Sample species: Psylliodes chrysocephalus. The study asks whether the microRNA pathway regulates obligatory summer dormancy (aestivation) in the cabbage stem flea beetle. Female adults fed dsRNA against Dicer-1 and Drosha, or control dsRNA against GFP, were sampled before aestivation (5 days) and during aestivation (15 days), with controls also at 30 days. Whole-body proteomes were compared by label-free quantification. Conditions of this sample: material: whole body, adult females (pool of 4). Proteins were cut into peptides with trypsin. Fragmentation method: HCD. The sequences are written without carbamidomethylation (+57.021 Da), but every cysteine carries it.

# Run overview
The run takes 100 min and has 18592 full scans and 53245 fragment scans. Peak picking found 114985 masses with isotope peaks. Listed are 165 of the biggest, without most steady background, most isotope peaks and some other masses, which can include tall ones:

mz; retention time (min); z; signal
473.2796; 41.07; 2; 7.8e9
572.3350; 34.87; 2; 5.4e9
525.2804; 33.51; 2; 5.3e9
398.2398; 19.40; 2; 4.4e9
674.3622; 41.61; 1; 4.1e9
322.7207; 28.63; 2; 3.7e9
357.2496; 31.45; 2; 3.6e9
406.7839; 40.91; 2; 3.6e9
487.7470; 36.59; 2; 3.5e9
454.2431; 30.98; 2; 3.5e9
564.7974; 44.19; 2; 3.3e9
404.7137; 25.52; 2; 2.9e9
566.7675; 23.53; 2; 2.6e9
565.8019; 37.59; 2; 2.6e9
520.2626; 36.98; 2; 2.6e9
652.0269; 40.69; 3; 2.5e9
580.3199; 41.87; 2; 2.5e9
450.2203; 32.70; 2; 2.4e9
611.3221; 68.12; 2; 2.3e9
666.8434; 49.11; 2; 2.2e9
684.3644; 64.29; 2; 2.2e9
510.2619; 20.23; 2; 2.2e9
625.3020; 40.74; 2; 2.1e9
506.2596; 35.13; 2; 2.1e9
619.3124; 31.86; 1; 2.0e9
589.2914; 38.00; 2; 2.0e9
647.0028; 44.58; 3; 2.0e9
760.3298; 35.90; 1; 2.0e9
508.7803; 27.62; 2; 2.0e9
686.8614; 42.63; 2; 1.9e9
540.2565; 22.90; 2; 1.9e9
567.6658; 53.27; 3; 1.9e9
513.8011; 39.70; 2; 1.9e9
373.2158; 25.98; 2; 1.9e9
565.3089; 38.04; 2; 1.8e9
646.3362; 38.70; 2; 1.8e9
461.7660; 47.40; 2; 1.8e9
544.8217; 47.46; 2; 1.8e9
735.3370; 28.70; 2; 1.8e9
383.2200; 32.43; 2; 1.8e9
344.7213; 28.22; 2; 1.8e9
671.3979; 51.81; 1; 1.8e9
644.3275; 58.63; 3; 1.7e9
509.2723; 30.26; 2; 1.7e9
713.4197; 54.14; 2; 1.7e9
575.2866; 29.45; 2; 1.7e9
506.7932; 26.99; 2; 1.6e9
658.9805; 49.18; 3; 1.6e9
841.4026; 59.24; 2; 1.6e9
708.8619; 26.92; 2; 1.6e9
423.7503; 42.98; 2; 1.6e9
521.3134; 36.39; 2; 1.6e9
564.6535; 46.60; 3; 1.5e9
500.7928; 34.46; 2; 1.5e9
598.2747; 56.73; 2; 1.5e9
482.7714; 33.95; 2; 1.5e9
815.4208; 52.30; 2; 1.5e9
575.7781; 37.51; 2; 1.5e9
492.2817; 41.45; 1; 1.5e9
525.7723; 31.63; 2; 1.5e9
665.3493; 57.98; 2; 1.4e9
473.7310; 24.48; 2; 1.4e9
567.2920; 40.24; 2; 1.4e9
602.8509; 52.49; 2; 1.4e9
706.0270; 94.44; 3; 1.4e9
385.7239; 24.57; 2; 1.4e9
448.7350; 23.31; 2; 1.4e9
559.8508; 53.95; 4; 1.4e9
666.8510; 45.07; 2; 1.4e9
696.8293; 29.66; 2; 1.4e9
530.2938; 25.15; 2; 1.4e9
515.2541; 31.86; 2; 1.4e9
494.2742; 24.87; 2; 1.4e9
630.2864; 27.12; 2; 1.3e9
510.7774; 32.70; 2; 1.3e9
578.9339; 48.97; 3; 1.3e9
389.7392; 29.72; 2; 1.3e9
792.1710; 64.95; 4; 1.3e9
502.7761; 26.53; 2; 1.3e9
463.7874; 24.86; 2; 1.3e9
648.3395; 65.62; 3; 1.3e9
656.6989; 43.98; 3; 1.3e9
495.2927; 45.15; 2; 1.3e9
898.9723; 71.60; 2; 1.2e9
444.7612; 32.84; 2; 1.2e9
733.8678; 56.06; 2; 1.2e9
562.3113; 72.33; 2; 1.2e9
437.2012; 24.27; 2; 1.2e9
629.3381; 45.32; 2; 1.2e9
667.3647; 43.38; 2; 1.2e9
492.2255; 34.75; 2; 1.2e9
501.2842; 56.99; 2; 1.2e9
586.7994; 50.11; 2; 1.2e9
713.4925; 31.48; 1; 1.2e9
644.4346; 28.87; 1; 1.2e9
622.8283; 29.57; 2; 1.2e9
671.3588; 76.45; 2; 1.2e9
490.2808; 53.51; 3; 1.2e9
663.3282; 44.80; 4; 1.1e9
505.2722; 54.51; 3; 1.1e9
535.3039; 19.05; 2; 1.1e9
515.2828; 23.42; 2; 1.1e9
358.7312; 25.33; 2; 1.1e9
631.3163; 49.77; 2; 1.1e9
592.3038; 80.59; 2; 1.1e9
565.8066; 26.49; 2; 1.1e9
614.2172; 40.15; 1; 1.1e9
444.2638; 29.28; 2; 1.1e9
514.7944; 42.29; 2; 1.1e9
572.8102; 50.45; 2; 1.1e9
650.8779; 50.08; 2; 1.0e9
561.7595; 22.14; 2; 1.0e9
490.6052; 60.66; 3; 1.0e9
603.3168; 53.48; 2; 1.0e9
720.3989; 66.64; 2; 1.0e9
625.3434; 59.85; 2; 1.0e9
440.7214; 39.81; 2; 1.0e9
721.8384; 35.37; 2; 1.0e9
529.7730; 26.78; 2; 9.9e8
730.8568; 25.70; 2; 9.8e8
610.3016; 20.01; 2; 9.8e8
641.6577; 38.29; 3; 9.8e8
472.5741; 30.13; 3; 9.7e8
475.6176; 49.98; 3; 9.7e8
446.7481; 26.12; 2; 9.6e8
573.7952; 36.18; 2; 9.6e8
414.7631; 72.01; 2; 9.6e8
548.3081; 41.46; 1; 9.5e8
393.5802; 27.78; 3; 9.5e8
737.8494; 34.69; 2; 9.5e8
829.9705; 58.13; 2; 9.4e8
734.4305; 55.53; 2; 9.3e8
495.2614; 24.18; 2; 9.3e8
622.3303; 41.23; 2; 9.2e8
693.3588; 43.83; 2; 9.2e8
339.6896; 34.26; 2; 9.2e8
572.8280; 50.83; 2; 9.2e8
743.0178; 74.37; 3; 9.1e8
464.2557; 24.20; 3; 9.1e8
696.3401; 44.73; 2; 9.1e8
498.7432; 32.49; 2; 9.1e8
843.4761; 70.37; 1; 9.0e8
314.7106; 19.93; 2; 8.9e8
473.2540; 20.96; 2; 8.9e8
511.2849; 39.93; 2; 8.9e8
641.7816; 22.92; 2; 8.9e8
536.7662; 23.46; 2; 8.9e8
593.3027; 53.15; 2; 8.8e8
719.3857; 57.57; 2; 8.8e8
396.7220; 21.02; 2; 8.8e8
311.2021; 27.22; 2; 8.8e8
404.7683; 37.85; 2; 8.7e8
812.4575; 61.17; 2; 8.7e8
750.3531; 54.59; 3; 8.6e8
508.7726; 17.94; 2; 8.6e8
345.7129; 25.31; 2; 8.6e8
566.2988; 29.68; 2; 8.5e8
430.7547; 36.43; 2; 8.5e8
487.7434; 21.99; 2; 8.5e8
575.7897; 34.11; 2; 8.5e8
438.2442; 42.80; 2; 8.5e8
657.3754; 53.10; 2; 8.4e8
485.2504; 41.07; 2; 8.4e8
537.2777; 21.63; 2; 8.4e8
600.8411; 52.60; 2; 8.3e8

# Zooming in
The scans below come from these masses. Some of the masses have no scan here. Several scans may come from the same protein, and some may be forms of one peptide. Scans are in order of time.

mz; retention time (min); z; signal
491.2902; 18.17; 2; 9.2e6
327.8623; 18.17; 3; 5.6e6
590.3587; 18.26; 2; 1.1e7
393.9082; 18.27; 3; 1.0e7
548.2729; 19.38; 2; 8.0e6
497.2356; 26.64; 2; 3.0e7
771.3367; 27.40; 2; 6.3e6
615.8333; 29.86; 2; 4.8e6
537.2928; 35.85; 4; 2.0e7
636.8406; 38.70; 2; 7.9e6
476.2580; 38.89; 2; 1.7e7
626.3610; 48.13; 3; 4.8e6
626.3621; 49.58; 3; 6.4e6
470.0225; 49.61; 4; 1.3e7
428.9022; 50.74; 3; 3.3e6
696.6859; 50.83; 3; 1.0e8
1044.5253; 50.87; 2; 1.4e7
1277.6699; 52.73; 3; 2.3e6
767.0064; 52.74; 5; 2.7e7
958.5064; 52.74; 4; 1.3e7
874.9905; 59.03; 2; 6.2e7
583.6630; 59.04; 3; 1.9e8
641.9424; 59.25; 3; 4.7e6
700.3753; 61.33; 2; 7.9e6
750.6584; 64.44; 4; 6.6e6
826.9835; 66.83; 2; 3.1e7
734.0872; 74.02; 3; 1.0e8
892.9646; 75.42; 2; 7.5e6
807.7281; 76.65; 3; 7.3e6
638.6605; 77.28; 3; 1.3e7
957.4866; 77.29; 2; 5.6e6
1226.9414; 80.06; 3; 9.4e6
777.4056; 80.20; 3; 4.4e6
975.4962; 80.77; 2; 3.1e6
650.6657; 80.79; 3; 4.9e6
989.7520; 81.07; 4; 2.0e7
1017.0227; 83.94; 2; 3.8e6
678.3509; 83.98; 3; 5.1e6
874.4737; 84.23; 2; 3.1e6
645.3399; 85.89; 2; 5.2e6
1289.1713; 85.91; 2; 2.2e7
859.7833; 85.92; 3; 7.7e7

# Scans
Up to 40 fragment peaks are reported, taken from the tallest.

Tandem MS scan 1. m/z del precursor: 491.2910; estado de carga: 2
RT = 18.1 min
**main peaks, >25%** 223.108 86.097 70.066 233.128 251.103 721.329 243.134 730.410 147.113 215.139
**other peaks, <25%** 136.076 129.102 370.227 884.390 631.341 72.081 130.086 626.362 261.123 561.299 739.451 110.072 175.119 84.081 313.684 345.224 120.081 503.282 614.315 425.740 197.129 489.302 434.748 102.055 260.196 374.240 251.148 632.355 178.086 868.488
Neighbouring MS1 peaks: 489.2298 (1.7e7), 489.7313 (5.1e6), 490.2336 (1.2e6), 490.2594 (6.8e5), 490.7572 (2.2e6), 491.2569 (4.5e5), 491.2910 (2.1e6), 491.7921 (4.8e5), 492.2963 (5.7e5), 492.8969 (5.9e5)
Assigned peaks: 84.08 [immonium K-NH3], 86.10 [immonium L/I], 102.06 [immonium E], 110.07 [immonium H], 129.10 [y1-H2O+], 130.09 [y1-NH3+], 147.11 [y1+], 215.14 [a2+], 243.13 [b2+], 260.20 [y2+], 313.68 [y5++], 370.23 [y6++], 425.74 [y7-H2O++], 434.75 [y7++], 489.30 [y4+], 626.36 [y5+], 739.45 [y6+], 868.49 [y7+]
Peptide call: LELHQTIK (99%)
Source protein: Phosphoribosylformylglycinamidine synthase (PSYICH_LOCUS4758, A0A9P0CKA6)

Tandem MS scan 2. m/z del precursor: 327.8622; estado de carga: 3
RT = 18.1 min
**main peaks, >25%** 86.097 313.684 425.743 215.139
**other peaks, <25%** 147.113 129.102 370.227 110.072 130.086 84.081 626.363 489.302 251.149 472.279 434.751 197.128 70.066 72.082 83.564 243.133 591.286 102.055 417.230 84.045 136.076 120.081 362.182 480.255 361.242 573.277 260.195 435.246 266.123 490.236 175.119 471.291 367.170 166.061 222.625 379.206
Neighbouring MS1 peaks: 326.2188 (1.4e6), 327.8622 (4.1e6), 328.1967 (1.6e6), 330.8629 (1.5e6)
The same neutral mass as scan 1, at another charge and at about the same time. Shared peaks include that scan's b2+, y1+, y2+, y4+, y5+, y5++, y6++ and y7++.
Assigned peaks: 84.05 [immonium E-H2O], 84.08 [immonium K-NH3], 86.10 [immonium L/I], 102.06 [immonium E], 110.07 [immonium H], 129.10 [y1-H2O+], 130.09 [y1-NH3+], 147.11 [y1+], 215.14 [a2+], 243.13 [b2+], 251.15 [internal LH], 260.20 [y2+], 266.12 [internal HQ], 313.68 [y5++], 361.24 [y3+], 367.17 [internal HQT], 370.23 [y6++], 379.21 [internal LHQ], 425.74 [y7-H2O++], 434.75 [y7++], 471.29 [y4-H2O+], 472.28 [y4-NH3+], 480.26 [internal LHQT], 489.30 [y4+], 626.36 [y5+]
Peptide call: LELHQTIK (99%)
Source protein: Phosphoribosylformylglycinamidine synthase (PSYICH_LOCUS4758, A0A9P0CKA6)

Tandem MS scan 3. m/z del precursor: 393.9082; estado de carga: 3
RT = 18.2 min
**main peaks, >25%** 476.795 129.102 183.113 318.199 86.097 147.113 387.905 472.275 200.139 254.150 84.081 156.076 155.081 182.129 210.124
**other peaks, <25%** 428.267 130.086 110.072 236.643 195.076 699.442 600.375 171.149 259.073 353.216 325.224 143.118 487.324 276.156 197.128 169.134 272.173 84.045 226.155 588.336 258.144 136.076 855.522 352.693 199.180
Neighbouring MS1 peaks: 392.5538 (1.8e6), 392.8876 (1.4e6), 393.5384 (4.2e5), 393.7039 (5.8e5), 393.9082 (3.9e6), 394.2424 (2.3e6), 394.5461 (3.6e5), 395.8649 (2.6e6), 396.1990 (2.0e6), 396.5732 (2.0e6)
Assigned peaks: 84.05 [immonium E-H2O], 84.08 [immonium K-NH3], 129.10 [y1-H2O+], 130.09 [y1-NH3+], 147.11 [y1+], 200.14 [a2+], 210.12 [b2-H2O+], 236.64 [y4++], 254.15 [internal VPG], 258.14 [y2-H2O+], 276.16 [y2+], 318.20 [y9+++], 325.22 [internal VKP], 353.22 [internal VPGV], 387.91 [precursor-H2O+++], 428.27 [y8++], 472.28 [y4+], 476.80 [y9++], 600.38 [y5+], 699.44 [y6+], 855.52 [y8+]
Peptide call: QVPGVVKPVEK (99%)
Source protein: acetyl-CoA C-acyltransferase (PSYICH_LOCUS14316, A0A9P0DD85)

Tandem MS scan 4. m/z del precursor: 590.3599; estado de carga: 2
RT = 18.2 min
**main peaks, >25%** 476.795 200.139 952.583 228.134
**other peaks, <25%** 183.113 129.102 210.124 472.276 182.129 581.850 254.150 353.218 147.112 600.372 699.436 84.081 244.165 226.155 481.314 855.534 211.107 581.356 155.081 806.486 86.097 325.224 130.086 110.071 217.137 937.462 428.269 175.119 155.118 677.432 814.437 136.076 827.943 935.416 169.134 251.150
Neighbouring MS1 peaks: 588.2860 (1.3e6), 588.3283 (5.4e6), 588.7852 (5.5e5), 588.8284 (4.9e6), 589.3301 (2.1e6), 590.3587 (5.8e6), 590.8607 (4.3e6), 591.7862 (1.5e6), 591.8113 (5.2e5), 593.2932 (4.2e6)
The same neutral mass as scan 3, in a different charge state and at about the same time. Recurring here: scan 3's y1+, y4+, y5+, y6+, y8+, y8++ and y9++.
Assigned peaks: 84.08 [immonium K-NH3], 129.10 [y1-H2O+], 130.09 [y1-NH3+], 147.11 [y1+], 155.08 [internal PG], 200.14 [a2+], 210.12 [b2-H2O+], 211.11 [b2-NH3+], 226.16 [internal KP], 228.13 [b2+], 254.15 [internal VPG], 325.22 [internal VKP], 353.22 [internal VPGV], 428.27 [y8++], 472.28 [y4+], 476.80 [y9++], 481.31 [internal PGVVK], 581.36 [precursor-H2O++], 581.85 [precursor-NH3++], 600.37 [y5+], 699.44 [y6+], 855.53 [y8+], 952.58 [y9+]
Peptide call: QVPGVVKPVEK (99%)
Source protein: acetyl-CoA C-acyltransferase (PSYICH_LOCUS14316, A0A9P0DD85)

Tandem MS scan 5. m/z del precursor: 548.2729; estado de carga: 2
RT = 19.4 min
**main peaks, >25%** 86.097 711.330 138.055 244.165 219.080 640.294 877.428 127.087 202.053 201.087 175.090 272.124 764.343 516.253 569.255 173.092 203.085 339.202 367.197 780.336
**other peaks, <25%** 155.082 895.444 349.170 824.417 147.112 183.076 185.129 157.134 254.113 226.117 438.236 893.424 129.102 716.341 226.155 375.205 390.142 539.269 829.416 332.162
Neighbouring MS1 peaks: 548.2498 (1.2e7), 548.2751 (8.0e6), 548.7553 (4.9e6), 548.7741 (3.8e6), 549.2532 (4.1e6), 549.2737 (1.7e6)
Assigned peaks: 86.10 [immonium L/I], 129.10 [y1-H2O+], 147.11 [y1+], 157.13 [internal AL-CO], 173.09 [a2+], 183.08 [b2-H2O+], 185.13 [internal AL], 201.09 [b2+], 254.11 [b3-H2O+], 272.12 [b3+], 349.17 [y3+], 367.20 [b4-H2O+], 438.24 [b5-H2O+], 539.27 [precursor-H2O++], 569.26 [y5+], 640.29 [y6+], 711.33 [y7+], 824.42 [y8+], 895.44 [y9+]
Peptide call: EAALAAGYSDK (90%)
Source protein: acetyl-CoA C-acyltransferase (PSYICH_LOCUS14316, A0A9P0DD85)
Looks chimeric with: AM(ox)ICQTMPK, 2+, precursor 548.25. Ions: 219.08 [b2+], 244.17 [y2+], 332.16 [b3+], 375.21 [y3+], 764.34 [y6+], 877.43 [y7+]

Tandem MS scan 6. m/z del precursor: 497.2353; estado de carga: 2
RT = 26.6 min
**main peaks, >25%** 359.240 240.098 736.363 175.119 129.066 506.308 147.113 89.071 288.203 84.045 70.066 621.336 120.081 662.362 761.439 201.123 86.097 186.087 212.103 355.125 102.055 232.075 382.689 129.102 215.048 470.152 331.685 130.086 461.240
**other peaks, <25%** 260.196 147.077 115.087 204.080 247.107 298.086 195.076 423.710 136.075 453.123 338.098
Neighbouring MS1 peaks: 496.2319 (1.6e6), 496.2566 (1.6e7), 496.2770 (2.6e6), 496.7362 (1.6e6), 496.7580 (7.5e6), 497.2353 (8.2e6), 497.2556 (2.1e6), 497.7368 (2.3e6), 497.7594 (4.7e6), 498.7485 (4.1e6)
Assigned peaks: 84.05 [immonium E-H2O], 86.10 [immonium L/I], 102.06 [a1+], 120.08 [immonium F], 175.12 [y1+], 240.10 [b2-H2O+], 288.20 [y2+], 355.13 [b3-H2O+], 359.24 [y3+], 423.71 [y7-H2O++], 470.15 [b4-H2O+], 506.31 [y4+], 621.34 [y5+], 736.36 [y6+]
Peptide call: EQDDFALR (98%)
Source protein: acetyl-CoA C-acyltransferase (PSYICH_LOCUS14316, A0A9P0DD85)

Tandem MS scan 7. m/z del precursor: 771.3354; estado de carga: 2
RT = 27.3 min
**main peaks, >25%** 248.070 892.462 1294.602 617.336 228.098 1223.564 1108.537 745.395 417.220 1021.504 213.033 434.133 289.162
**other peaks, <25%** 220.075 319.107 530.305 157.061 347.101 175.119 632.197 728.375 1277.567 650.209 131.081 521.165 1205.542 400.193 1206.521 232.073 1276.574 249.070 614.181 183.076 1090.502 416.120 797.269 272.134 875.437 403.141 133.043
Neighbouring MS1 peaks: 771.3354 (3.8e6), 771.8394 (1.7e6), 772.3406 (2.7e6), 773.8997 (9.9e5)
Assigned peaks: 133.04 [immonium C(cam)], 175.12 [y1+], 220.08 [a2+], 232.07 [internal CA], 248.07 [b2+], 272.13 [y2-NH3+], 289.16 [y2+], 319.11 [b3+], 347.10 [internal CAD], 400.19 [y3-NH3+], 416.12 [b4-H2O+], 417.22 [y3+], 434.13 [b4+], 521.17 [b5+], 530.31 [y4+], 617.34 [y5+], 632.20 [b6-H2O+], 650.21 [b6+], 745.40 [y6+], 797.27 [b7+], 875.44 [y7-NH3+], 892.46 [y7+], 1021.50 [y8+], 1108.54 [y9+], 1223.56 [y10+], 1277.57 [y11-NH3+], 1294.60 [y11+]
Peptide call: SCADSEFQSLQNR (99%)
Source protein: Phosphoribosylformylglycinamidine synthase (PSYICH_LOCUS4758, A0A9P0CKA6)

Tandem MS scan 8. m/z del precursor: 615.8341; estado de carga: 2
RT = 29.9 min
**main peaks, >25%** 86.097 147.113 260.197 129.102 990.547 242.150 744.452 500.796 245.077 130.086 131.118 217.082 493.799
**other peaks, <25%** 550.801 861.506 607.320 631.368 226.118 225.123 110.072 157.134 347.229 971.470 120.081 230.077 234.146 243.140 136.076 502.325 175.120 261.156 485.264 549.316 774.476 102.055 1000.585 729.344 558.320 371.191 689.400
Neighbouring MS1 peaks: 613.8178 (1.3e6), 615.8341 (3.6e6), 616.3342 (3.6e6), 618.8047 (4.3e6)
Assigned peaks: 86.10 [immonium L/I], 102.06 [immonium E], 129.10 [y1-H2O+], 130.09 [y1-NH3+], 147.11 [y1+], 217.08 [a2+], 245.08 [b2+], 260.20 [y2+], 485.26 [internal LELE], 493.80 [y8++], 502.33 [y4+], 549.32 [y9-H2O++], 558.32 [y9++], 607.32 [precursor-NH3++], 631.37 [y5+], 729.34 [b6+], 744.45 [y6+], 971.47 [b8+]
Peptide call: DENKLELEIK (99%)
Source protein: Uncharacterized protein (PSYICH_LOCUS2812, A0A9P0CJH3)

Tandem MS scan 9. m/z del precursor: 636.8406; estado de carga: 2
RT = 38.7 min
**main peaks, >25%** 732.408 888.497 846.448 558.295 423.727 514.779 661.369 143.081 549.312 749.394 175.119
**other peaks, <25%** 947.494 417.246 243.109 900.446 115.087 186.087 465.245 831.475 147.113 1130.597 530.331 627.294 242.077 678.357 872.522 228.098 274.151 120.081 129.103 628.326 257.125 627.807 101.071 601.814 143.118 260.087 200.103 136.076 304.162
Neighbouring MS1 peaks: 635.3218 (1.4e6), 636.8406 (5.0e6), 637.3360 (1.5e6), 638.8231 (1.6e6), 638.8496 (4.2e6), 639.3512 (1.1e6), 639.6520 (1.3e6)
Assigned peaks: 101.07 [immonium Q], 115.09 [a2+], 143.08 [b2+], 175.12 [y1+], 186.09 [internal GQ], 200.10 [b3+], 243.11 [internal GGQ], 257.13 [b4+], 304.16 [y2+], 417.25 [y3+], 530.33 [y4+], 628.33 [precursor-NH3++], 661.37 [y5+], 732.41 [y6+], 831.48 [y7+], 888.50 [y8+], 1130.60 [y11+]
Peptide call: AAGGQGVAMILER (99%)
Source protein: acetyl-CoA C-acyltransferase (PSYICH_LOCUS14316, A0A9P0DD85)

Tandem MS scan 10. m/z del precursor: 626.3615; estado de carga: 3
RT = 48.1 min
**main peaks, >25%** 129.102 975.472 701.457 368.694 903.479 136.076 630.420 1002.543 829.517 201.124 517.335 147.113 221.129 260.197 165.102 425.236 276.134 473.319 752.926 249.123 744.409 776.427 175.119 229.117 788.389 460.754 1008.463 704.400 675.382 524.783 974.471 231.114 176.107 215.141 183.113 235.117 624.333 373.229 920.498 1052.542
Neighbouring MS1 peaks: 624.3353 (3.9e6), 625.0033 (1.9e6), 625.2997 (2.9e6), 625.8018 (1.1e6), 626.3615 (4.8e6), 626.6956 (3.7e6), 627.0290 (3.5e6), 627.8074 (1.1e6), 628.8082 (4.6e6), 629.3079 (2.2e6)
Assigned peaks: 129.10 [y1-H2O+], 147.11 [y1+], 183.11 [internal LS-H2O], 201.12 [internal LS], 235.12 [internal PH], 260.20 [y2+], 368.69 [b6++], 373.23 [b3+], 425.24 [b7++], 460.75 [b8++], 517.34 [y5+], 524.78 [b9++], 624.33 [b11++], 630.42 [y6+], 701.46 [y7+], 704.40 [y13++], 744.41 [y14-NH3++], 752.93 [y14++], 829.52 [y8+], 903.48 [b8-NH3+], 920.50 [b8+]
Peptide call: KLMPHELAQQALSGILK (99%)
Source protein: acetyl-CoA C-acyltransferase (PSYICH_LOCUS14316, A0A9P0DD85)

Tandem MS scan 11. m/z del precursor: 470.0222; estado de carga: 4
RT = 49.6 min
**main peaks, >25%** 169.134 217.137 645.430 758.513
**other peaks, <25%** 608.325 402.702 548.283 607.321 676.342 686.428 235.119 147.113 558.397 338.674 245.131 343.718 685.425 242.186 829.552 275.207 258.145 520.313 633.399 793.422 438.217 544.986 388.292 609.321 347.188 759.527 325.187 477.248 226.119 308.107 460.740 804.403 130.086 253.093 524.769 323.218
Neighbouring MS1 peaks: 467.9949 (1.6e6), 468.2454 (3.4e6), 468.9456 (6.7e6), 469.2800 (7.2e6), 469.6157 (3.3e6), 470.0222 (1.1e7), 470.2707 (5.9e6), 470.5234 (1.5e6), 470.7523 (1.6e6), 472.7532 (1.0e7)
Assigned peaks: 130.09 [y1-NH3+], 147.11 [y1+], 217.14 [a2+], 235.12 [internal PH], 242.19 [internal LK], 245.13 [b2+], 258.15 [internal LSG], 275.21 [y2+], 323.22 [y6++], 388.29 [y3+], 460.74 [b8++], 477.25 [internal PHEL], 524.77 [b9++], 544.99 [y15+++], 548.28 [internal PHELA], 558.40 [y5+], 645.43 [y6+], 676.34 [internal PHELAQ], 758.51 [y7+], 793.42 [b15-NH3++], 829.55 [y8+]
Peptide call: LMPHELAQQALSGILKK (99%)
Source protein: acetyl-CoA C-acyltransferase (PSYICH_LOCUS14316, A0A9P0DD85)

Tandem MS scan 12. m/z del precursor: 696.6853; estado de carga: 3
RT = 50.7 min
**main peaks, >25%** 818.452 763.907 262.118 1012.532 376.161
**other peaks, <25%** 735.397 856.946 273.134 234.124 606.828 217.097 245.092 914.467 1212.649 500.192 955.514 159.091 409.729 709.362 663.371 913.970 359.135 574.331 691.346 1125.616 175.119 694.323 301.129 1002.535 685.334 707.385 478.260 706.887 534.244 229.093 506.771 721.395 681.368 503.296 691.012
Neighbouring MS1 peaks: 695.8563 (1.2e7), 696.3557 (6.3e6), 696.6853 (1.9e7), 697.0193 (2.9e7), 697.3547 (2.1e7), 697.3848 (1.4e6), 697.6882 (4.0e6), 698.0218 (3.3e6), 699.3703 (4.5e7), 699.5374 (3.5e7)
Assigned peaks: 159.09 [immonium W], 175.12 [y1+], 229.09 [internal NN], 234.12 [a2+], 245.09 [b2-NH3+], 262.12 [b2+], 273.13 [internal NW-CO], 301.13 [internal NW], 359.14 [b3-NH3+], 376.16 [b3+], 409.73 [y8++], 478.26 [y9++], 503.30 [y5+], 506.77 [y10++], 574.33 [y6+], 606.83 [y12++], 663.37 [y13++], 691.01 [precursor-NH3+++], 691.35 [precursor-NH3+++ isotope], 706.89 [y14++], 707.39 [y14++ isotope], 721.40 [y7+], 735.40 [y15++], 763.91 [y16++], 818.45 [y8+], 856.95 [y17++], 913.97 [y18++], 914.47 [y18++ isotope], 955.51 [y9+], 1012.53 [y10+], 1125.62 [y11+], 1212.65 [y12+]
Peptide call: FNNWGGSLSIGHPFAATGVR (99%)
Source protein: acetyl-CoA C-acyltransferase (PSYICH_LOCUS14316, A0A9P0DD85)

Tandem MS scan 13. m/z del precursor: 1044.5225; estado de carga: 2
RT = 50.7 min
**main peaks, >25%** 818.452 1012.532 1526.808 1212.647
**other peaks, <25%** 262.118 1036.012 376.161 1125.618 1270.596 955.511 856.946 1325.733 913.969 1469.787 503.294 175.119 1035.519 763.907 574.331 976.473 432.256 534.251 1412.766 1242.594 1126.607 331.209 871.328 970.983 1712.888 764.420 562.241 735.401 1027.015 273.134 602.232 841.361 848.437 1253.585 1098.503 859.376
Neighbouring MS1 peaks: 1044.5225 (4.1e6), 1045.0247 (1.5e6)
Same neutral mass as scan 12, in a different charge state and at about the same time. Shared peaks include scan 12's y9+, y10+, y11+, y12+, y15++, y16++, y17++ and y18++.
Assigned peaks: 175.12 [y1+], 262.12 [b2+], 331.21 [y3+], 376.16 [b3+], 432.26 [y4+], 503.29 [y5+], 562.24 [b4+], 574.33 [y6+], 602.23 [b5-NH3+], 735.40 [y15++], 763.91 [y16++], 818.45 [y8+], 848.44 [y17-NH3++], 856.95 [y17++], 859.38 [b8-NH3+], 913.97 [y18++], 955.51 [y9+], 970.98 [y19++], 1012.53 [y10+], 1035.52 [precursor-H2O++], 1036.01 [precursor-NH3++], 1125.62 [y11+], 1212.65 [y12+], 1242.59 [a12+], 1270.60 [b12+], 1325.73 [y13+], 1412.77 [y14+], 1469.79 [y15+], 1526.81 [y16+], 1712.89 [y17+]
Peptide call: FNNWGGSLSIGHPFAATGVR (99%)
Source protein: acetyl-CoA C-acyltransferase (PSYICH_LOCUS14316, A0A9P0DD85)

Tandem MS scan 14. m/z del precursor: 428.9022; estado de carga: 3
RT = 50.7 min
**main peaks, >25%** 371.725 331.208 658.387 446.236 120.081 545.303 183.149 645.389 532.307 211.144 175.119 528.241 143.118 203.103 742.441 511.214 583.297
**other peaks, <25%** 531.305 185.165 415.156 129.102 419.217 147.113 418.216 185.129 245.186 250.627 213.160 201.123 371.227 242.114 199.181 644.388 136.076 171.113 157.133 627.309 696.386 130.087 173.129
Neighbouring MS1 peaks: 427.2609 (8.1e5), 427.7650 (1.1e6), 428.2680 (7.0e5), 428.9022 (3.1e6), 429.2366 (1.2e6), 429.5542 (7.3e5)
Assigned peaks: 175.12 [y1+], 331.21 [y3+], 415.16 [b4+], 446.24 [y4+], 511.21 [b5-NH3+], 528.24 [b5+], 545.30 [y5+], 627.31 [b6+], 658.39 [y6+]
Peptide call: N(deam)GQNIVLVDGVR (70%); or NGQN(deam)IVLVDGVR (15%); or NGQ(deam)NIVLVDGVR (10%)
Source protein: acetyl-CoA C-acyltransferase (PSYICH_LOCUS14316, A0A9P0DD85)

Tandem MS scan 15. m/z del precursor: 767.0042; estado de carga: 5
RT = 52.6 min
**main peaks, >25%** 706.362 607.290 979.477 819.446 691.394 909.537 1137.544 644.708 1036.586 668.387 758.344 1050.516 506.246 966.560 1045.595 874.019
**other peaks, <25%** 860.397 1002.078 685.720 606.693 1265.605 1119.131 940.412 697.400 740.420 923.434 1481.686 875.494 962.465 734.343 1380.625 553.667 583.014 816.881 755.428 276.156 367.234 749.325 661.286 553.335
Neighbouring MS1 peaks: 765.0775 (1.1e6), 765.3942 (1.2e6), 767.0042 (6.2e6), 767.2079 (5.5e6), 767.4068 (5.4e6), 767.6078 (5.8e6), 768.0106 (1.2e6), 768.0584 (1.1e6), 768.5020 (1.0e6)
Assigned peaks: 276.16 [y2+], 367.23 [b4-H2O+], 506.25 [y4+], 583.01 [b17+++], 606.69 [b18+++], 607.29 [y5+], 644.71 [b19+++], 668.39 [b20+++], 697.40 [b21+++], 706.36 [y6+], 819.45 [y7+], 874.02 [b17++], 909.54 [b18++], 966.56 [b19++], 979.48 [y8+], 1002.08 [b20++], 1036.59 [b21-H2O++], 1045.60 [b21++], 1050.52 [y9+], 1119.13 [b22++], 1137.54 [y10+], 1265.61 [y12+], 1380.63 [y13+], 1481.69 [y14+]
Peptide call: LASLKPAFIKPHGTITAANASFLTDGASACIVTTEEK (90%)
Source protein: acetyl-CoA C-acyltransferase (PSYICH_LOCUS14316, A0A9P0DD85)

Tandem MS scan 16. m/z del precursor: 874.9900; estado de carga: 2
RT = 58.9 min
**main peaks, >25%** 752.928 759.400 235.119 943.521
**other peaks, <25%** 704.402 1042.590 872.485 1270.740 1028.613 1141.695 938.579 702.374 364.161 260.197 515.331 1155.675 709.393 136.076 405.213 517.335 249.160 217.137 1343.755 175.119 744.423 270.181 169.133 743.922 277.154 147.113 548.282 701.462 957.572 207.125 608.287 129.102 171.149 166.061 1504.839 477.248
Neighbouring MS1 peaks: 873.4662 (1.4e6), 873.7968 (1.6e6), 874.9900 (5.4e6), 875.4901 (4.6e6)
Relative to scan 11, the neutral mass is about 128.09 Da lighter. The peaks in common include scan 11's y1+. Shifted by that mass: that scan's y3+ to 260.20 (y2+ here), y6+ to 517.34 (y5+ here), y8+ to 701.46 (y7+ here).
Assigned peaks: 129.10 [y1-H2O+], 147.11 [y1+], 207.13 [internal PH-CO], 217.14 [a2+], 235.12 [internal PH], 260.20 [y2+], 364.16 [internal PHE], 477.25 [internal PHEL], 517.34 [y5+], 548.28 [internal PHELA], 608.29 [b5+], 701.46 [y7+], 704.40 [y13++], 743.92 [y14-H2O++], 744.42 [y14-H2O++ isotope], 752.93 [y14++], 957.57 [y9+], 1028.61 [y10+], 1141.70 [y11+], 1270.74 [y12+], 1504.84 [y14+]
Peptide call: LMPHELAQQALSGILK (99%)
Source protein: acetyl-CoA C-acyltransferase (PSYICH_LOCUS14316, A0A9P0DD85)

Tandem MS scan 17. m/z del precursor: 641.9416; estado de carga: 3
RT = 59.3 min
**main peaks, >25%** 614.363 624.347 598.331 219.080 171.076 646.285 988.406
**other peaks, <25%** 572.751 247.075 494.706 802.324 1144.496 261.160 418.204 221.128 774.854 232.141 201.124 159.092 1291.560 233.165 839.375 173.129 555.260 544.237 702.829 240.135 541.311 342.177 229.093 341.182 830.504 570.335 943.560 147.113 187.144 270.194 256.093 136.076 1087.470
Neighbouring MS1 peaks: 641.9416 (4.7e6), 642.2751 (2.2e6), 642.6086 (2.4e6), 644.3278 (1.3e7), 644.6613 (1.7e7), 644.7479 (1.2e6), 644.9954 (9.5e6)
Assigned peaks: 159.09 [immonium W], 173.13 [internal SI-CO], 201.12 [internal SI], 219.08 [a2+], 232.14 [y2+], 233.17 [internal IF-CO], 247.08 [b2+], 261.16 [internal IF], 418.20 [y4+], 494.71 [y8++], 544.24 [y9++], 555.26 [y5+], 572.75 [y10++], 646.29 [y11++], 702.83 [y12++], 774.85 [y14++], 802.32 [y7+], 839.38 [y15++], 988.41 [y8+], 1087.47 [y9+], 1144.50 [y10+], 1291.56 [y11+]
Peptide call: DMEGSIFGVWCSHGEGR (99%)
Source protein: Phosphoribosylformylglycinamidine synthase (PSYICH_LOCUS4758, A0A9P0CKA6)

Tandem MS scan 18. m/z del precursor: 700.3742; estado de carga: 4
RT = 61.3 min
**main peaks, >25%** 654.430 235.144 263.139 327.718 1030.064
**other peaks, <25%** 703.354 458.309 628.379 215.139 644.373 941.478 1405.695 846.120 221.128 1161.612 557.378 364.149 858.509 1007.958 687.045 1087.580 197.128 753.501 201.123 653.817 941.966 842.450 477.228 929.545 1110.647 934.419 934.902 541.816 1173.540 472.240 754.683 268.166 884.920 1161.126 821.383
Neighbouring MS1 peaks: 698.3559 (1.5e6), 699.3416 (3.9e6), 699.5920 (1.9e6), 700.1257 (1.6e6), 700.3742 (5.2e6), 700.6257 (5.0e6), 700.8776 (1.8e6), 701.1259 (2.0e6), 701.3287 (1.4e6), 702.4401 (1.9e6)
Assigned peaks: 197.13 [internal VP], 215.14 [internal LT], 235.14 [a2+], 263.14 [b2+], 268.17 [internal PVA], 327.72 [y6++], 364.15 [internal TFD], 458.31 [y4+], 557.38 [y5+], 654.43 [y6+], 687.05 [y18+++], 753.50 [y7+], 1030.06 [y18++], 1087.58 [y19++], 1110.65 [y10+]
Peptide call: YVLTFDPDDDKHIKDELVPVAVIR with an M+1 precursor (90%)
Source protein: Phosphoribosylformylglycinamidine synthase (PSYICH_LOCUS4758, A0A9P0CKA6)

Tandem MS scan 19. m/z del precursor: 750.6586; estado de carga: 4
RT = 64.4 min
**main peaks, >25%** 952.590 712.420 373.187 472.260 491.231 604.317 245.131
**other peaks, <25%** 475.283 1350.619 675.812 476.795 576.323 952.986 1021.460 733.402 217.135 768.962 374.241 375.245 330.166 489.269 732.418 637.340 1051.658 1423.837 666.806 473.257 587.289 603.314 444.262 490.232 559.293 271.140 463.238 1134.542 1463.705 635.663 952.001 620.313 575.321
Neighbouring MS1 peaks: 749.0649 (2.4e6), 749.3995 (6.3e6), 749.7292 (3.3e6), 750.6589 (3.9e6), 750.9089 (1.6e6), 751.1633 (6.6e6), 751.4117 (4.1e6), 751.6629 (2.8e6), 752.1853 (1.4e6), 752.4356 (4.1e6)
Assigned peaks: 217.14 [internal PF-CO], 245.13 [internal PF], 271.14 [b3+], 330.17 [internal LTD], 373.19 [internal PFQ], 475.28 [y13+++], 476.80 [y9++], 666.81 [b13-H2O++], 675.81 [b13++], 712.42 [y13++], 768.96 [y14++], 952.59 [y9+], 1021.46 [b10+], 1051.66 [y10+], 1134.54 [b11+], 1350.62 [b13+], 1423.84 [y13+], 1463.71 [b14+]
Peptide call: AAQEASDKGYLTDIIPFQVPGVVKPVEK (90%)
Source protein: acetyl-CoA C-acyltransferase (PSYICH_LOCUS14316, A0A9P0DD85)

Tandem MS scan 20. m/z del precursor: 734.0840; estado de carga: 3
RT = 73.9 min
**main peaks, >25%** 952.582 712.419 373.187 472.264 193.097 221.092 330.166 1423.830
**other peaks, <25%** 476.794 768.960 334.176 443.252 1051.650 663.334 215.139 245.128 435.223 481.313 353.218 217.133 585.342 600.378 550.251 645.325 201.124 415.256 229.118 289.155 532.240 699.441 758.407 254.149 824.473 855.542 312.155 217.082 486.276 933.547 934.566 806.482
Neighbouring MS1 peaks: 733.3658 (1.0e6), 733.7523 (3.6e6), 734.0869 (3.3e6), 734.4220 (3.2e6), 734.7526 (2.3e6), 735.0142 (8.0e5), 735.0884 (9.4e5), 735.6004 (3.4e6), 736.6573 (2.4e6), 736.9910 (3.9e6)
Assigned peaks: 193.10 [a2+], 201.12 [internal DI-CO], 215.14 [internal LT], 217.08 [internal TD], 217.13 [internal PF-CO], 221.09 [b2+], 229.12 [internal DI], 245.13 [internal PF], 254.15 [internal VPG], 312.16 [internal LTD-H2O], 330.17 [internal LTD], 334.18 [b3+], 353.22 [internal VPGV], 373.19 [internal PFQ], 435.22 [b4+], 443.25 [internal LTDI], 476.79 [y9++], 481.31 [internal PGVVK], 532.24 [b5-H2O+], 550.25 [b5+], 645.33 [b6-H2O+], 663.33 [b6+], 699.44 [y6+], 712.42 [y13++], 758.41 [b7-H2O+], 768.96 [y14++], 933.55 [y17++], 934.57 [y9-H2O+], 952.58 [y9+], 1051.65 [y10+], 1423.83 [y13+]
Peptide call: GYLTDIIPFQVPGVVKPVEK with an M+1 precursor (99%)
Source protein: acetyl-CoA C-acyltransferase (PSYICH_LOCUS14316, A0A9P0DD85)

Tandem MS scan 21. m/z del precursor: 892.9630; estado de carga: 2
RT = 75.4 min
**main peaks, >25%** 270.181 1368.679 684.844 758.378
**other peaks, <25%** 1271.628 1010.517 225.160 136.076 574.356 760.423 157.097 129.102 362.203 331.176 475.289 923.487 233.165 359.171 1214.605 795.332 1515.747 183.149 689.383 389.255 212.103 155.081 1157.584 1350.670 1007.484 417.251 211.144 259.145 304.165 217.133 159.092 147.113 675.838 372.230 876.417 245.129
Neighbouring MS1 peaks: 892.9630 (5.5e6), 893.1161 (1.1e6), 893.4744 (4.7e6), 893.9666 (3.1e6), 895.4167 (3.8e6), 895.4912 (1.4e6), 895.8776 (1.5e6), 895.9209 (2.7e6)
Assigned peaks: 129.10 [a2+], 136.08 [immonium Y], 147.11 [y1+], 155.08 [internal PG], 157.10 [b2+], 212.10 [internal PGG], 217.13 [internal FP-CO], 245.13 [internal FP], 270.18 [b3+], 359.17 [internal FPGG], 362.20 [y4+], 389.26 [a4+], 417.25 [b4+], 475.29 [y5+], 574.36 [y6+], 675.84 [y14-H2O++], 684.84 [y14++], 689.38 [y7+], 758.38 [y15++], 760.42 [y8+], 923.49 [y9+], 1010.52 [y10+], 1157.58 [y11+], 1214.61 [y12+], 1271.63 [y13+], 1350.67 [y14-H2O+], 1368.68 [y14+], 1515.75 [y15+]
Peptide call: GVIFPGGFSYADVLGSAK (99%)
Source protein: Phosphoribosylformylglycinamidine synthase (PSYICH_LOCUS4758, A0A9P0CKA6)

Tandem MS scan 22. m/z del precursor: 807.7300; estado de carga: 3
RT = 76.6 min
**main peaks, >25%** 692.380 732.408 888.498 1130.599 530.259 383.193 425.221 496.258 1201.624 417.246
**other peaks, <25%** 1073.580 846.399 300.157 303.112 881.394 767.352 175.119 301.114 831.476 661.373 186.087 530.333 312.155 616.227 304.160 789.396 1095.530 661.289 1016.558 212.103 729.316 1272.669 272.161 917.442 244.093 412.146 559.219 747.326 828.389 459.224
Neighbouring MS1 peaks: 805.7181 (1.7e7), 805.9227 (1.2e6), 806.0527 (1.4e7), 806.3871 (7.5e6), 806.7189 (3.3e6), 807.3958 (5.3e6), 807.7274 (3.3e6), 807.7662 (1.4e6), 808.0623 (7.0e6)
Assigned peaks: 175.12 [y1+], 186.09 [internal GQ], 301.11 [internal DGQ], 303.11 [internal AAC], 304.16 [y2+], 412.15 [b4-H2O+], 417.25 [y3+], 530.33 [y4+], 559.22 [b5-H2O+], 661.37 [y5+], 729.32 [b7-H2O+], 732.41 [y6+], 747.33 [b7+], 828.39 [b8-H2O+], 831.48 [y7+], 846.40 [b8+], 888.50 [y8+], 917.44 [b9+], 1016.56 [y9+], 1073.58 [y10+], 1130.60 [y11+], 1272.67 [y13+]
Peptide call: EDGQFGLVAACAAGGQGVAMILER with an M+1 precursor (99%)
Source protein: acetyl-CoA C-acyltransferase (PSYICH_LOCUS14316, A0A9P0DD85)

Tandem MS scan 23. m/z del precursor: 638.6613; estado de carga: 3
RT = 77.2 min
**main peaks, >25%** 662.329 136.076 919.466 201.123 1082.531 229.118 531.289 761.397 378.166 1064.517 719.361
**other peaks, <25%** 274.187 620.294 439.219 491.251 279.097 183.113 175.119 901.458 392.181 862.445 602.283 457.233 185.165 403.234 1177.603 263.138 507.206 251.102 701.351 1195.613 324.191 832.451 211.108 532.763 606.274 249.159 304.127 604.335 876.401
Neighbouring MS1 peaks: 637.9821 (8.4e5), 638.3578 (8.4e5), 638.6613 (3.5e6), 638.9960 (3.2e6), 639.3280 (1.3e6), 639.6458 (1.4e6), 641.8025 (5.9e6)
Assigned peaks: 136.08 [immonium Y], 175.12 [y1+], 201.12 [a2+], 211.11 [b2-H2O+], 229.12 [b2+], 251.10 [internal DY-CO], 263.14 [internal YV], 274.19 [y2+], 279.10 [internal DY], 324.19 [b3-H2O+], 378.17 [internal DYV], 392.18 [internal IDY], 403.23 [y3+], 439.22 [b4-H2O+], 457.23 [b4+], 491.25 [internal VIDY], 531.29 [y4+], 532.76 [y9-H2O++], 602.28 [b5-H2O+], 620.29 [b5+], 662.33 [y5+], 701.35 [b6-H2O+], 719.36 [b6+], 761.40 [y6+], 832.45 [b7+], 862.45 [y7+], 901.46 [y8-H2O+], 919.47 [y8+], 1064.52 [y9-H2O+], 1082.53 [y9+], 1177.60 [y10-H2O+], 1195.61 [y10+]
Peptide call: EVIDYVIYGTVMQEVR (99%)
Source protein: acetyl-CoA C-acyltransferase (PSYICH_LOCUS14316, A0A9P0DD85)

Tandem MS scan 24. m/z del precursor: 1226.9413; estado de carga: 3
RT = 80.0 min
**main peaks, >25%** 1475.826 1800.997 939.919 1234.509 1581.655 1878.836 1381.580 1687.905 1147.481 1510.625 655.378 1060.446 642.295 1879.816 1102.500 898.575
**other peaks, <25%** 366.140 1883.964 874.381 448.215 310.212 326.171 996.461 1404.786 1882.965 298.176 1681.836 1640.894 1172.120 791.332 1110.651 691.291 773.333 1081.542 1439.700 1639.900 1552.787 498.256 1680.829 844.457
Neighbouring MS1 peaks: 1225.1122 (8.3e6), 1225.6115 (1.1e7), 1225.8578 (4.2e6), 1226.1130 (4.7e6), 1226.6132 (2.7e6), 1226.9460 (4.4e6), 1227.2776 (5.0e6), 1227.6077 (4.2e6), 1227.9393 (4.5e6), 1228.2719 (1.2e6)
Assigned peaks: 298.18 [internal LPS], 310.21 [b3-H2O+], 326.17 [internal PDL], 448.22 [y4+], 498.26 [internal PSIAE], 642.30 [y6+], 691.29 [y13++], 773.33 [y7+], 791.33 [y15++], 844.46 [b15++], 874.38 [y8+], 898.58 [b8+], 939.92 [y18++], 996.46 [y19++], 1060.45 [y10+], 1102.50 [y21++], 1110.65 [b10+], 1147.48 [y11+], 1234.51 [y12+], 1381.58 [y13+], 1404.79 [b12+], 1475.83 [b13+], 1510.63 [y14+], 1581.66 [y15+], 1687.91 [b15+], 1801.00 [b16+], 1878.84 [y18+]
Peptide call: LTLLSTIRPDFFAPDLPSIAEFSSGETMGHSADR (90%)
Source protein: acetyl-CoA C-acyltransferase (PSYICH_LOCUS14316, A0A9P0DD85)

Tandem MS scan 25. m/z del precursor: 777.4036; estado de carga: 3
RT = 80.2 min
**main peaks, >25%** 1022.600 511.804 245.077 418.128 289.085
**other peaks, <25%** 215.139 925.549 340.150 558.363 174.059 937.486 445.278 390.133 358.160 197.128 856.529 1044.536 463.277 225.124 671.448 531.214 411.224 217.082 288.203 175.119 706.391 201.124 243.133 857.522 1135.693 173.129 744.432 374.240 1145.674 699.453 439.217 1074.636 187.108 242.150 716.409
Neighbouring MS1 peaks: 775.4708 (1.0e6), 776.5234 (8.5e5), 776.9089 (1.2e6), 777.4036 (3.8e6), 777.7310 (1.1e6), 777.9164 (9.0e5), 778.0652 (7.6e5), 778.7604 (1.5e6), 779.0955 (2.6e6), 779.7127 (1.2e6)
Assigned peaks: 215.14 [a2+], 225.12 [b2-H2O+], 243.13 [b2+], 340.15 [b3-H2O+], 358.16 [b3+], 374.24 [y3+], 439.22 [b4-H2O+], 445.28 [y4+], 558.36 [y5+], 671.45 [y6+], 706.39 [y13++], 856.53 [y8+], 937.49 [y16++], 1044.54 [y18++], 1074.64 [y10+], 1145.67 [y11+]
Peptide call: EIDVWEFHEAFAGQILANLK (90%)
Source protein: acetyl-CoA C-acyltransferase (PSYICH_LOCUS14316, A0A9P0DD85)

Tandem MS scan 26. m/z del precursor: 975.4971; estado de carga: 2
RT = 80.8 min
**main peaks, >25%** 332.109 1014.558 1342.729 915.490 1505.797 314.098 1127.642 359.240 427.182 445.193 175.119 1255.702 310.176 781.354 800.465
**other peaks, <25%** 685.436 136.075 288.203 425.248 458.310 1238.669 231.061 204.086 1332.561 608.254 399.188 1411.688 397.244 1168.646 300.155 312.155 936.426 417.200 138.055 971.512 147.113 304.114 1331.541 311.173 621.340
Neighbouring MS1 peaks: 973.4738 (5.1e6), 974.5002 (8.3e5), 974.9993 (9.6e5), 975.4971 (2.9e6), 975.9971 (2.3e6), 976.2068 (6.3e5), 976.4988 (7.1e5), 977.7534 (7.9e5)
Assigned peaks: 136.08 [immonium Y], 175.12 [y1+], 231.06 [b2+], 288.20 [y2+], 304.11 [a3+], 314.10 [b3-H2O+], 332.11 [b3+], 359.24 [y3+], 417.20 [a4+], 427.18 [b4-H2O+], 445.19 [b4+], 458.31 [y4+], 608.25 [b5+], 685.44 [y6+], 800.47 [y7+], 915.49 [y8+], 936.43 [b8+], 1014.56 [y9+], 1127.64 [y10+], 1238.67 [y11-NH3+], 1255.70 [y11+], 1342.73 [y12+], 1505.80 [y13+]
Peptide call: DDTIYSQLVDDNLVALR (99%)
Source protein: Phosphoribosylformylglycinamidine synthase (PSYICH_LOCUS4758, A0A9P0CKA6)

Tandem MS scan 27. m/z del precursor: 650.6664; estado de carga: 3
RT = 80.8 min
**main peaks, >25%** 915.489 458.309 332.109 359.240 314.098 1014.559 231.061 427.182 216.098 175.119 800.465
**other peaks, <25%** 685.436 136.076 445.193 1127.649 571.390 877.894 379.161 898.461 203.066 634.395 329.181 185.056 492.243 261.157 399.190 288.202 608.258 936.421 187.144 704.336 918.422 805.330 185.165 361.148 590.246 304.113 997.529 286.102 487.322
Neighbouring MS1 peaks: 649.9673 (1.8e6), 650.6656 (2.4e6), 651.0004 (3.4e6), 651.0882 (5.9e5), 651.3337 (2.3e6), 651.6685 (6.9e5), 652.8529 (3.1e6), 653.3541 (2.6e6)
Same neutral mass as scan 26, at another charge and at about the same time. The peaks in common include scan 26's y2+, y3+, y4+, y6+, y7+, y8+, y9+ and y10+.
Assigned peaks: 136.08 [immonium Y], 175.12 [y1+], 203.07 [a2+], 216.10 [internal SQ], 231.06 [b2+], 288.20 [y2+], 304.11 [a3+], 314.10 [b3-H2O+], 329.18 [internal SQL], 332.11 [b3+], 359.24 [y3+], 361.15 [internal YSQ-H2O], 379.16 [internal YSQ], 427.18 [b4-H2O+], 445.19 [b4+], 458.31 [y4+], 492.24 [internal IYSQ], 571.39 [y5+], 590.25 [b5-H2O+], 608.26 [b5+], 685.44 [y6+], 800.47 [y7+], 805.33 [b7-H2O+], 898.46 [y8-NH3+], 915.49 [y8+], 918.42 [b8-H2O+], 997.53 [y9-NH3+], 1014.56 [y9+], 1127.65 [y10+]
Peptide call: DDTIYSQLVDDNLVALR (99%)
Source protein: Phosphoribosylformylglycinamidine synthase (PSYICH_LOCUS4758, A0A9P0CKA6)

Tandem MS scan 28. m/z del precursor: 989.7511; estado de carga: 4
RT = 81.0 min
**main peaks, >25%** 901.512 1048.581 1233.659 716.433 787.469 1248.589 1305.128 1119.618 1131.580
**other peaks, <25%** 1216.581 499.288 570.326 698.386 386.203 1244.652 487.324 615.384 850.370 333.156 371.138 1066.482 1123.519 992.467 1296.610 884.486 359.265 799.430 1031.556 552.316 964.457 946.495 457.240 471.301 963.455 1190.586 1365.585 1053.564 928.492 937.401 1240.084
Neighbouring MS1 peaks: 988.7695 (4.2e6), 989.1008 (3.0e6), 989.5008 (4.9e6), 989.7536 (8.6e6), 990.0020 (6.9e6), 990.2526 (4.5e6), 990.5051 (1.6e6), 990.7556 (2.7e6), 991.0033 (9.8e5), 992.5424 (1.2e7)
Assigned peaks: 333.16 [internal FGQ], 359.27 [y3+], 386.20 [b5+], 487.32 [y4+], 499.29 [b6+], 552.32 [b7-H2O+], 570.33 [b7+], 615.38 [y5+], 698.39 [b8+], 716.43 [y6+], 787.47 [y7+], 799.43 [b9+], 884.49 [y8-NH3+], 901.51 [y8+], 928.49 [b10-H2O+], 946.50 [b10+], 1031.56 [y9-NH3+], 1048.58 [y9+], 1119.62 [y10+], 1131.58 [b12+], 1233.66 [y11+], 1240.08 [b25-NH3++], 1244.65 [b13+], 1248.59 [b25++], 1296.61 [b26-NH3++], 1305.13 [b26++]
Peptide call: LGGSALAQTFGQLGEESPDVHNATDLINAFNATQQLVK with an M+1 precursor (98%)
Source protein: Phosphoribosylformylglycinamidine synthase (PSYICH_LOCUS4758, A0A9P0CKA6)

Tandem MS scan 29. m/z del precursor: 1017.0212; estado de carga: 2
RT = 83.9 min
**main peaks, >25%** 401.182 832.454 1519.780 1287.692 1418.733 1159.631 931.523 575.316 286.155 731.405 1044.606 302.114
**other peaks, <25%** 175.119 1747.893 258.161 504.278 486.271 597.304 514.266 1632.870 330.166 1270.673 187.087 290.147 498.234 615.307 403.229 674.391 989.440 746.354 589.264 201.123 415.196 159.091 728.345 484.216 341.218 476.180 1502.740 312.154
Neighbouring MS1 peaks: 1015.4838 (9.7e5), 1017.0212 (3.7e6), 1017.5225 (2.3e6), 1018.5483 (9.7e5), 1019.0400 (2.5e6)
Assigned peaks: 159.09 [immonium W], 175.12 [y1+], 201.12 [internal VT], 258.16 [a2+], 286.16 [b2+], 290.15 [y2+], 302.11 [internal WD], 312.15 [internal DIT-H2O], 330.17 [internal DIT], 401.18 [b3+], 403.23 [y3+], 415.20 [internal WDI], 476.18 [internal TMQD], 486.27 [y4-H2O+], 504.28 [y4+], 514.27 [b4+], 575.32 [y5+], 597.30 [b5-H2O+], 728.35 [b6-H2O+], 731.41 [y7+], 746.35 [b6+], 832.45 [y8+], 931.52 [y9+], 989.44 [b8+], 1044.61 [y10+], 1159.63 [y11+], 1270.67 [y12-NH3+], 1287.69 [y12+], 1418.73 [y13+], 1502.74 [y14-NH3+], 1519.78 [y14+], 1632.87 [y15+], 1747.89 [y16+]
Peptide call: VWDITMQDLVTGVATLDR (99%)
Source protein: Phosphoribosylformylglycinamidine synthase (PSYICH_LOCUS4758, A0A9P0CKA6)

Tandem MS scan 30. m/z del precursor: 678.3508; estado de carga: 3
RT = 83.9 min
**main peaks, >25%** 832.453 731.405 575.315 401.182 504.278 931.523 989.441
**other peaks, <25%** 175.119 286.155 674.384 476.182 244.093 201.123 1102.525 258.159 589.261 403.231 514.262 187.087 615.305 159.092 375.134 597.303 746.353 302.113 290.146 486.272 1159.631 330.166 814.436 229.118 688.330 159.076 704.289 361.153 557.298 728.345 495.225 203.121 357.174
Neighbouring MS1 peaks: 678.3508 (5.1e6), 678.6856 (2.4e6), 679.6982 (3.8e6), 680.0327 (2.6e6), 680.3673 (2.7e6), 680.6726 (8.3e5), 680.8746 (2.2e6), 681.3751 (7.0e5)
The same neutral mass as scan 29, at another charge and at about the same time. The peaks in common include that scan's y2+, y3+, y4+, y5+, y7+, y8+, y9+ and y11+.
Assigned peaks: 159.08 [internal TG], 159.09 [immonium W], 175.12 [y1+], 201.12 [internal VT], 229.12 [internal DI], 244.09 [internal QD], 258.16 [a2+], 286.16 [b2+], 290.15 [y2+], 302.11 [internal WD], 330.17 [internal DIT], 357.17 [internal QDL], 361.15 [internal TMQ], 375.13 [internal MQD], 401.18 [b3+], 403.23 [y3+], 476.18 [internal TMQD], 486.27 [y4-H2O+], 504.28 [y4+], 514.26 [b4+], 575.32 [y5+], 597.30 [b5-H2O+], 674.38 [y6+], 728.35 [b6-H2O+], 731.41 [y7+], 746.35 [b6+], 814.44 [y8-H2O+], 832.45 [y8+], 931.52 [y9+], 989.44 [b8+], 1102.53 [b9+], 1159.63 [y11+]
Peptide call: VWDITMQDLVTGVATLDR (99%)
Source protein: Phosphoribosylformylglycinamidine synthase (PSYICH_LOCUS4758, A0A9P0CKA6)

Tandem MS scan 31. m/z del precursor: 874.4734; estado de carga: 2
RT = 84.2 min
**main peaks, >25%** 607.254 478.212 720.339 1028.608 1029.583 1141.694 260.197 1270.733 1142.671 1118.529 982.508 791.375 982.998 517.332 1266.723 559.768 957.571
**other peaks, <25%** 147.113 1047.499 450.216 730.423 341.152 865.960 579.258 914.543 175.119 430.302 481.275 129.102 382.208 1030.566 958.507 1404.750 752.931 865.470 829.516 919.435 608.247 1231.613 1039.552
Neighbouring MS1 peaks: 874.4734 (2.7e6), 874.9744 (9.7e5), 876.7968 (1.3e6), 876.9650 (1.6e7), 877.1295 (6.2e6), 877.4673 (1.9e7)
Assigned peaks: -
Peptide call: no confident match

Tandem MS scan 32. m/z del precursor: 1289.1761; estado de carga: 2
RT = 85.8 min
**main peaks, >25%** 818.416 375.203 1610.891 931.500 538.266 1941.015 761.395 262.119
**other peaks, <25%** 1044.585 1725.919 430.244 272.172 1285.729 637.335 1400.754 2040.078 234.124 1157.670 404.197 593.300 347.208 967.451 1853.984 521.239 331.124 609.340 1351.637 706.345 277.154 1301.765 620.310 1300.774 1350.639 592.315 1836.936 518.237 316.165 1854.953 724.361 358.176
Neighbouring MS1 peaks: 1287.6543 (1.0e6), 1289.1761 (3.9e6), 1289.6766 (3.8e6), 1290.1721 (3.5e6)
Assigned peaks: 234.12 [a2+], 262.12 [b2+], 272.17 [y2+], 277.15 [internal LY], 331.12 [internal SQD], 347.21 [a3+], 358.18 [b3-NH3+], 375.20 [b3+], 430.24 [y4+], 521.24 [b4-NH3+], 538.27 [b4+], 593.30 [y5+], 609.34 [a5+], 620.31 [b5-NH3+], 637.34 [b5+], 724.36 [b6+], 761.40 [y7+], 818.42 [y8+], 931.50 [y9+], 967.45 [b8+], 1044.59 [y10+], 1157.67 [y11+], 1285.73 [y12+], 1400.75 [y13+], 1610.89 [y15+], 1725.92 [y16+], 1836.94 [y17-NH3+], 1853.98 [y17+], 1941.02 [y18+], 2040.08 [y19+]
Peptide call: NFLYVSQDPIDQLLLGPAYGTPR (99%)
Source protein: acetyl-CoA C-acyltransferase (PSYICH_LOCUS14316, A0A9P0DD85)

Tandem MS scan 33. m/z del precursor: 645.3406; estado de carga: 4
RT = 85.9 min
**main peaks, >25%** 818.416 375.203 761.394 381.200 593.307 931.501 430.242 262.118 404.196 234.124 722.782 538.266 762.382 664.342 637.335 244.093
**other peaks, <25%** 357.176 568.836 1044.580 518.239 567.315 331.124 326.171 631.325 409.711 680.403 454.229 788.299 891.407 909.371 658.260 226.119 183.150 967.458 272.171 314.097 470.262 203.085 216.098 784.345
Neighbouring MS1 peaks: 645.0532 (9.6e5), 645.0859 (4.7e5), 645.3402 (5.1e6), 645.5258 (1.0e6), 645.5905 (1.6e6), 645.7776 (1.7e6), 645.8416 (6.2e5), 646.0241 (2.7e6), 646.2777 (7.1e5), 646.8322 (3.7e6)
Assigned peaks: 216.10 [internal SQ], 226.12 [internal GPA], 234.12 [a2+], 244.09 [internal QD], 262.12 [b2+], 272.17 [y2+], 326.17 [internal DPI], 331.12 [internal SQD], 357.18 [internal IDQ], 375.20 [b3+], 381.20 [y7++], 409.71 [y8++], 430.24 [y4+], 454.23 [internal QDPI], 470.26 [internal IDQL], 538.27 [b4+], 567.32 [internal PIDQL], 593.31 [y5+], 637.34 [b5+], 664.34 [y6+], 680.40 [internal PIDQLL], 761.39 [y7+], 818.42 [y8+], 931.50 [y9+], 967.46 [b8+], 1044.58 [y10+]
Peptide call: NFLYVSQDPIDQLLLGPAYGTPR with an M+1 precursor (99%)
Source protein: acetyl-CoA C-acyltransferase (PSYICH_LOCUS14316, A0A9P0DD85)

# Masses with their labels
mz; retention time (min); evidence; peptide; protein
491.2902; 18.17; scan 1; LELHQTIK; Phosphoribosylformylglycinamidine synthase (A0A9P0CKA6)
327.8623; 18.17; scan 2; LELHQTIK; Phosphoribosylformylglycinamidine synthase (A0A9P0CKA6)
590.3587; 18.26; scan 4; QVPGVVKPVEK; acetyl-CoA C-acyltransferase (A0A9P0DD85)
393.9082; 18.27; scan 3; QVPGVVKPVEK; acetyl-CoA C-acyltransferase (A0A9P0DD85)
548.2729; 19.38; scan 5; EAALAAGYSDK; acetyl-CoA C-acyltransferase (A0A9P0DD85)
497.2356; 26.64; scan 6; EQDDFALR; acetyl-CoA C-acyltransferase (A0A9P0DD85)
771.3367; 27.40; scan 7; SCADSEFQSLQNR; Phosphoribosylformylglycinamidine synthase (A0A9P0CKA6)
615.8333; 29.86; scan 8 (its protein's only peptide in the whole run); DENKLELEIK; Uncharacterized protein (A0A9P0CJH3) (rests on one peptide)
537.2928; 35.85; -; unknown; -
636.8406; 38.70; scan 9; AAGGQGVAMILER; acetyl-CoA C-acyltransferase (A0A9P0DD85)
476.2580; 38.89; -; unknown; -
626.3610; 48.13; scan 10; KLMPHELAQQALSGILK; acetyl-CoA C-acyltransferase (A0A9P0DD85)
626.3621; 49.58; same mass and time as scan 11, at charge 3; LMPHELAQQALSGILKK; acetyl-CoA C-acyltransferase (A0A9P0DD85)
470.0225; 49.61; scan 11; LMPHELAQQALSGILKK; acetyl-CoA C-acyltransferase (A0A9P0DD85)
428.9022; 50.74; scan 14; N(deam)GQNIVLVDGVR (site uncertain); acetyl-CoA C-acyltransferase (A0A9P0DD85)
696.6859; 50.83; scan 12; FNNWGGSLSIGHPFAATGVR; acetyl-CoA C-acyltransferase (A0A9P0DD85)
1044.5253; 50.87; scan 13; FNNWGGSLSIGHPFAATGVR; acetyl-CoA C-acyltransferase (A0A9P0DD85)
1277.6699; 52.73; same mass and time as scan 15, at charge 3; LASLKPAFIKPHGTITAANASFLTDGASACIVTTEEK; acetyl-CoA C-acyltransferase (A0A9P0DD85)
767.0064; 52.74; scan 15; LASLKPAFIKPHGTITAANASFLTDGASACIVTTEEK; acetyl-CoA C-acyltransferase (A0A9P0DD85)
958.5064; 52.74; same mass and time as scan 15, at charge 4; LASLKPAFIKPHGTITAANASFLTDGASACIVTTEEK; acetyl-CoA C-acyltransferase (A0A9P0DD85)
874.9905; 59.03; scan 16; LMPHELAQQALSGILK; acetyl-CoA C-acyltransferase (A0A9P0DD85)
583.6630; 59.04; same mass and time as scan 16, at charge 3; LMPHELAQQALSGILK; acetyl-CoA C-acyltransferase (A0A9P0DD85)
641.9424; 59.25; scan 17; DMEGSIFGVWCSHGEGR; Phosphoribosylformylglycinamidine synthase (A0A9P0CKA6)
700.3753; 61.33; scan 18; YVLTFDPDDDKHIKDELVPVAVIR with an M+1 precursor; Phosphoribosylformylglycinamidine synthase (A0A9P0CKA6)
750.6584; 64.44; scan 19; AAQEASDKGYLTDIIPFQVPGVVKPVEK; acetyl-CoA C-acyltransferase (A0A9P0DD85)
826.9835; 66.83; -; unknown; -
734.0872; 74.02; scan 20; GYLTDIIPFQVPGVVKPVEK with an M+1 precursor; acetyl-CoA C-acyltransferase (A0A9P0DD85)
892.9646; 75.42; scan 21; GVIFPGGFSYADVLGSAK; Phosphoribosylformylglycinamidine synthase (A0A9P0CKA6)
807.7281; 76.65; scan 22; EDGQFGLVAACAAGGQGVAMILER with an M+1 precursor; acetyl-CoA C-acyltransferase (A0A9P0DD85)
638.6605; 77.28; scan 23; EVIDYVIYGTVMQEVR; acetyl-CoA C-acyltransferase (A0A9P0DD85)
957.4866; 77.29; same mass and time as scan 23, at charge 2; EVIDYVIYGTVMQEVR; acetyl-CoA C-acyltransferase (A0A9P0DD85)
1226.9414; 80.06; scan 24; LTLLSTIRPDFFAPDLPSIAEFSSGETMGHSADR; acetyl-CoA C-acyltransferase (A0A9P0DD85)
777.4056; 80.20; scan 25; EIDVWEFHEAFAGQILANLK; acetyl-CoA C-acyltransferase (A0A9P0DD85)
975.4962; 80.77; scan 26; DDTIYSQLVDDNLVALR; Phosphoribosylformylglycinamidine synthase (A0A9P0CKA6)
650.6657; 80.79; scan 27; DDTIYSQLVDDNLVALR; Phosphoribosylformylglycinamidine synthase (A0A9P0CKA6)
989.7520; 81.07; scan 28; LGGSALAQTFGQLGEESPDVHNATDLINAFNATQQLVK with an M+1 precursor; Phosphoribosylformylglycinamidine synthase (A0A9P0CKA6)
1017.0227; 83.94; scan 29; VWDITMQDLVTGVATLDR; Phosphoribosylformylglycinamidine synthase (A0A9P0CKA6)
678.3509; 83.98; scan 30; VWDITMQDLVTGVATLDR; Phosphoribosylformylglycinamidine synthase (A0A9P0CKA6)
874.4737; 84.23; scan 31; unknown; -
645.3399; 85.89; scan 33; NFLYVSQDPIDQLLLGPAYGTPR with an M+1 precursor; acetyl-CoA C-acyltransferase (A0A9P0DD85)
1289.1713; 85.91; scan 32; NFLYVSQDPIDQLLLGPAYGTPR; acetyl-CoA C-acyltransferase (A0A9P0DD85)
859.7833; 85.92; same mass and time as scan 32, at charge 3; NFLYVSQDPIDQLLLGPAYGTPR; acetyl-CoA C-acyltransferase (A0A9P0DD85)

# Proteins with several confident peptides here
- Scans 1, 2, 7, 17, 18, 21, 26, 27, 28, 29 and 30: 8 peptides of Phosphoribosylformylglycinamidine synthase (PSYICH_LOCUS4758, A0A9P0CKA6). These scans cover residues 578-615, 732-752, 757-780, 801-818, 821-838, 922-938 and 943-959 of its 1044 residues.
- Scans 3, 4, 5, 6, 9, 10, 11, 12, 13, 14, 15, 16, 19, 20, 22, 23, 24, 25, 32 and 33: 17 peptides of acetyl-CoA C-acyltransferase (PSYICH_LOCUS14316, A0A9P0DD85). These scans cover residues 45-56, 68-85, 91-106, 113-123, 191-224, 235-242, 246-273, 285-321, 335-357, 368-387, 413-432 and 444-467 of its 474 residues.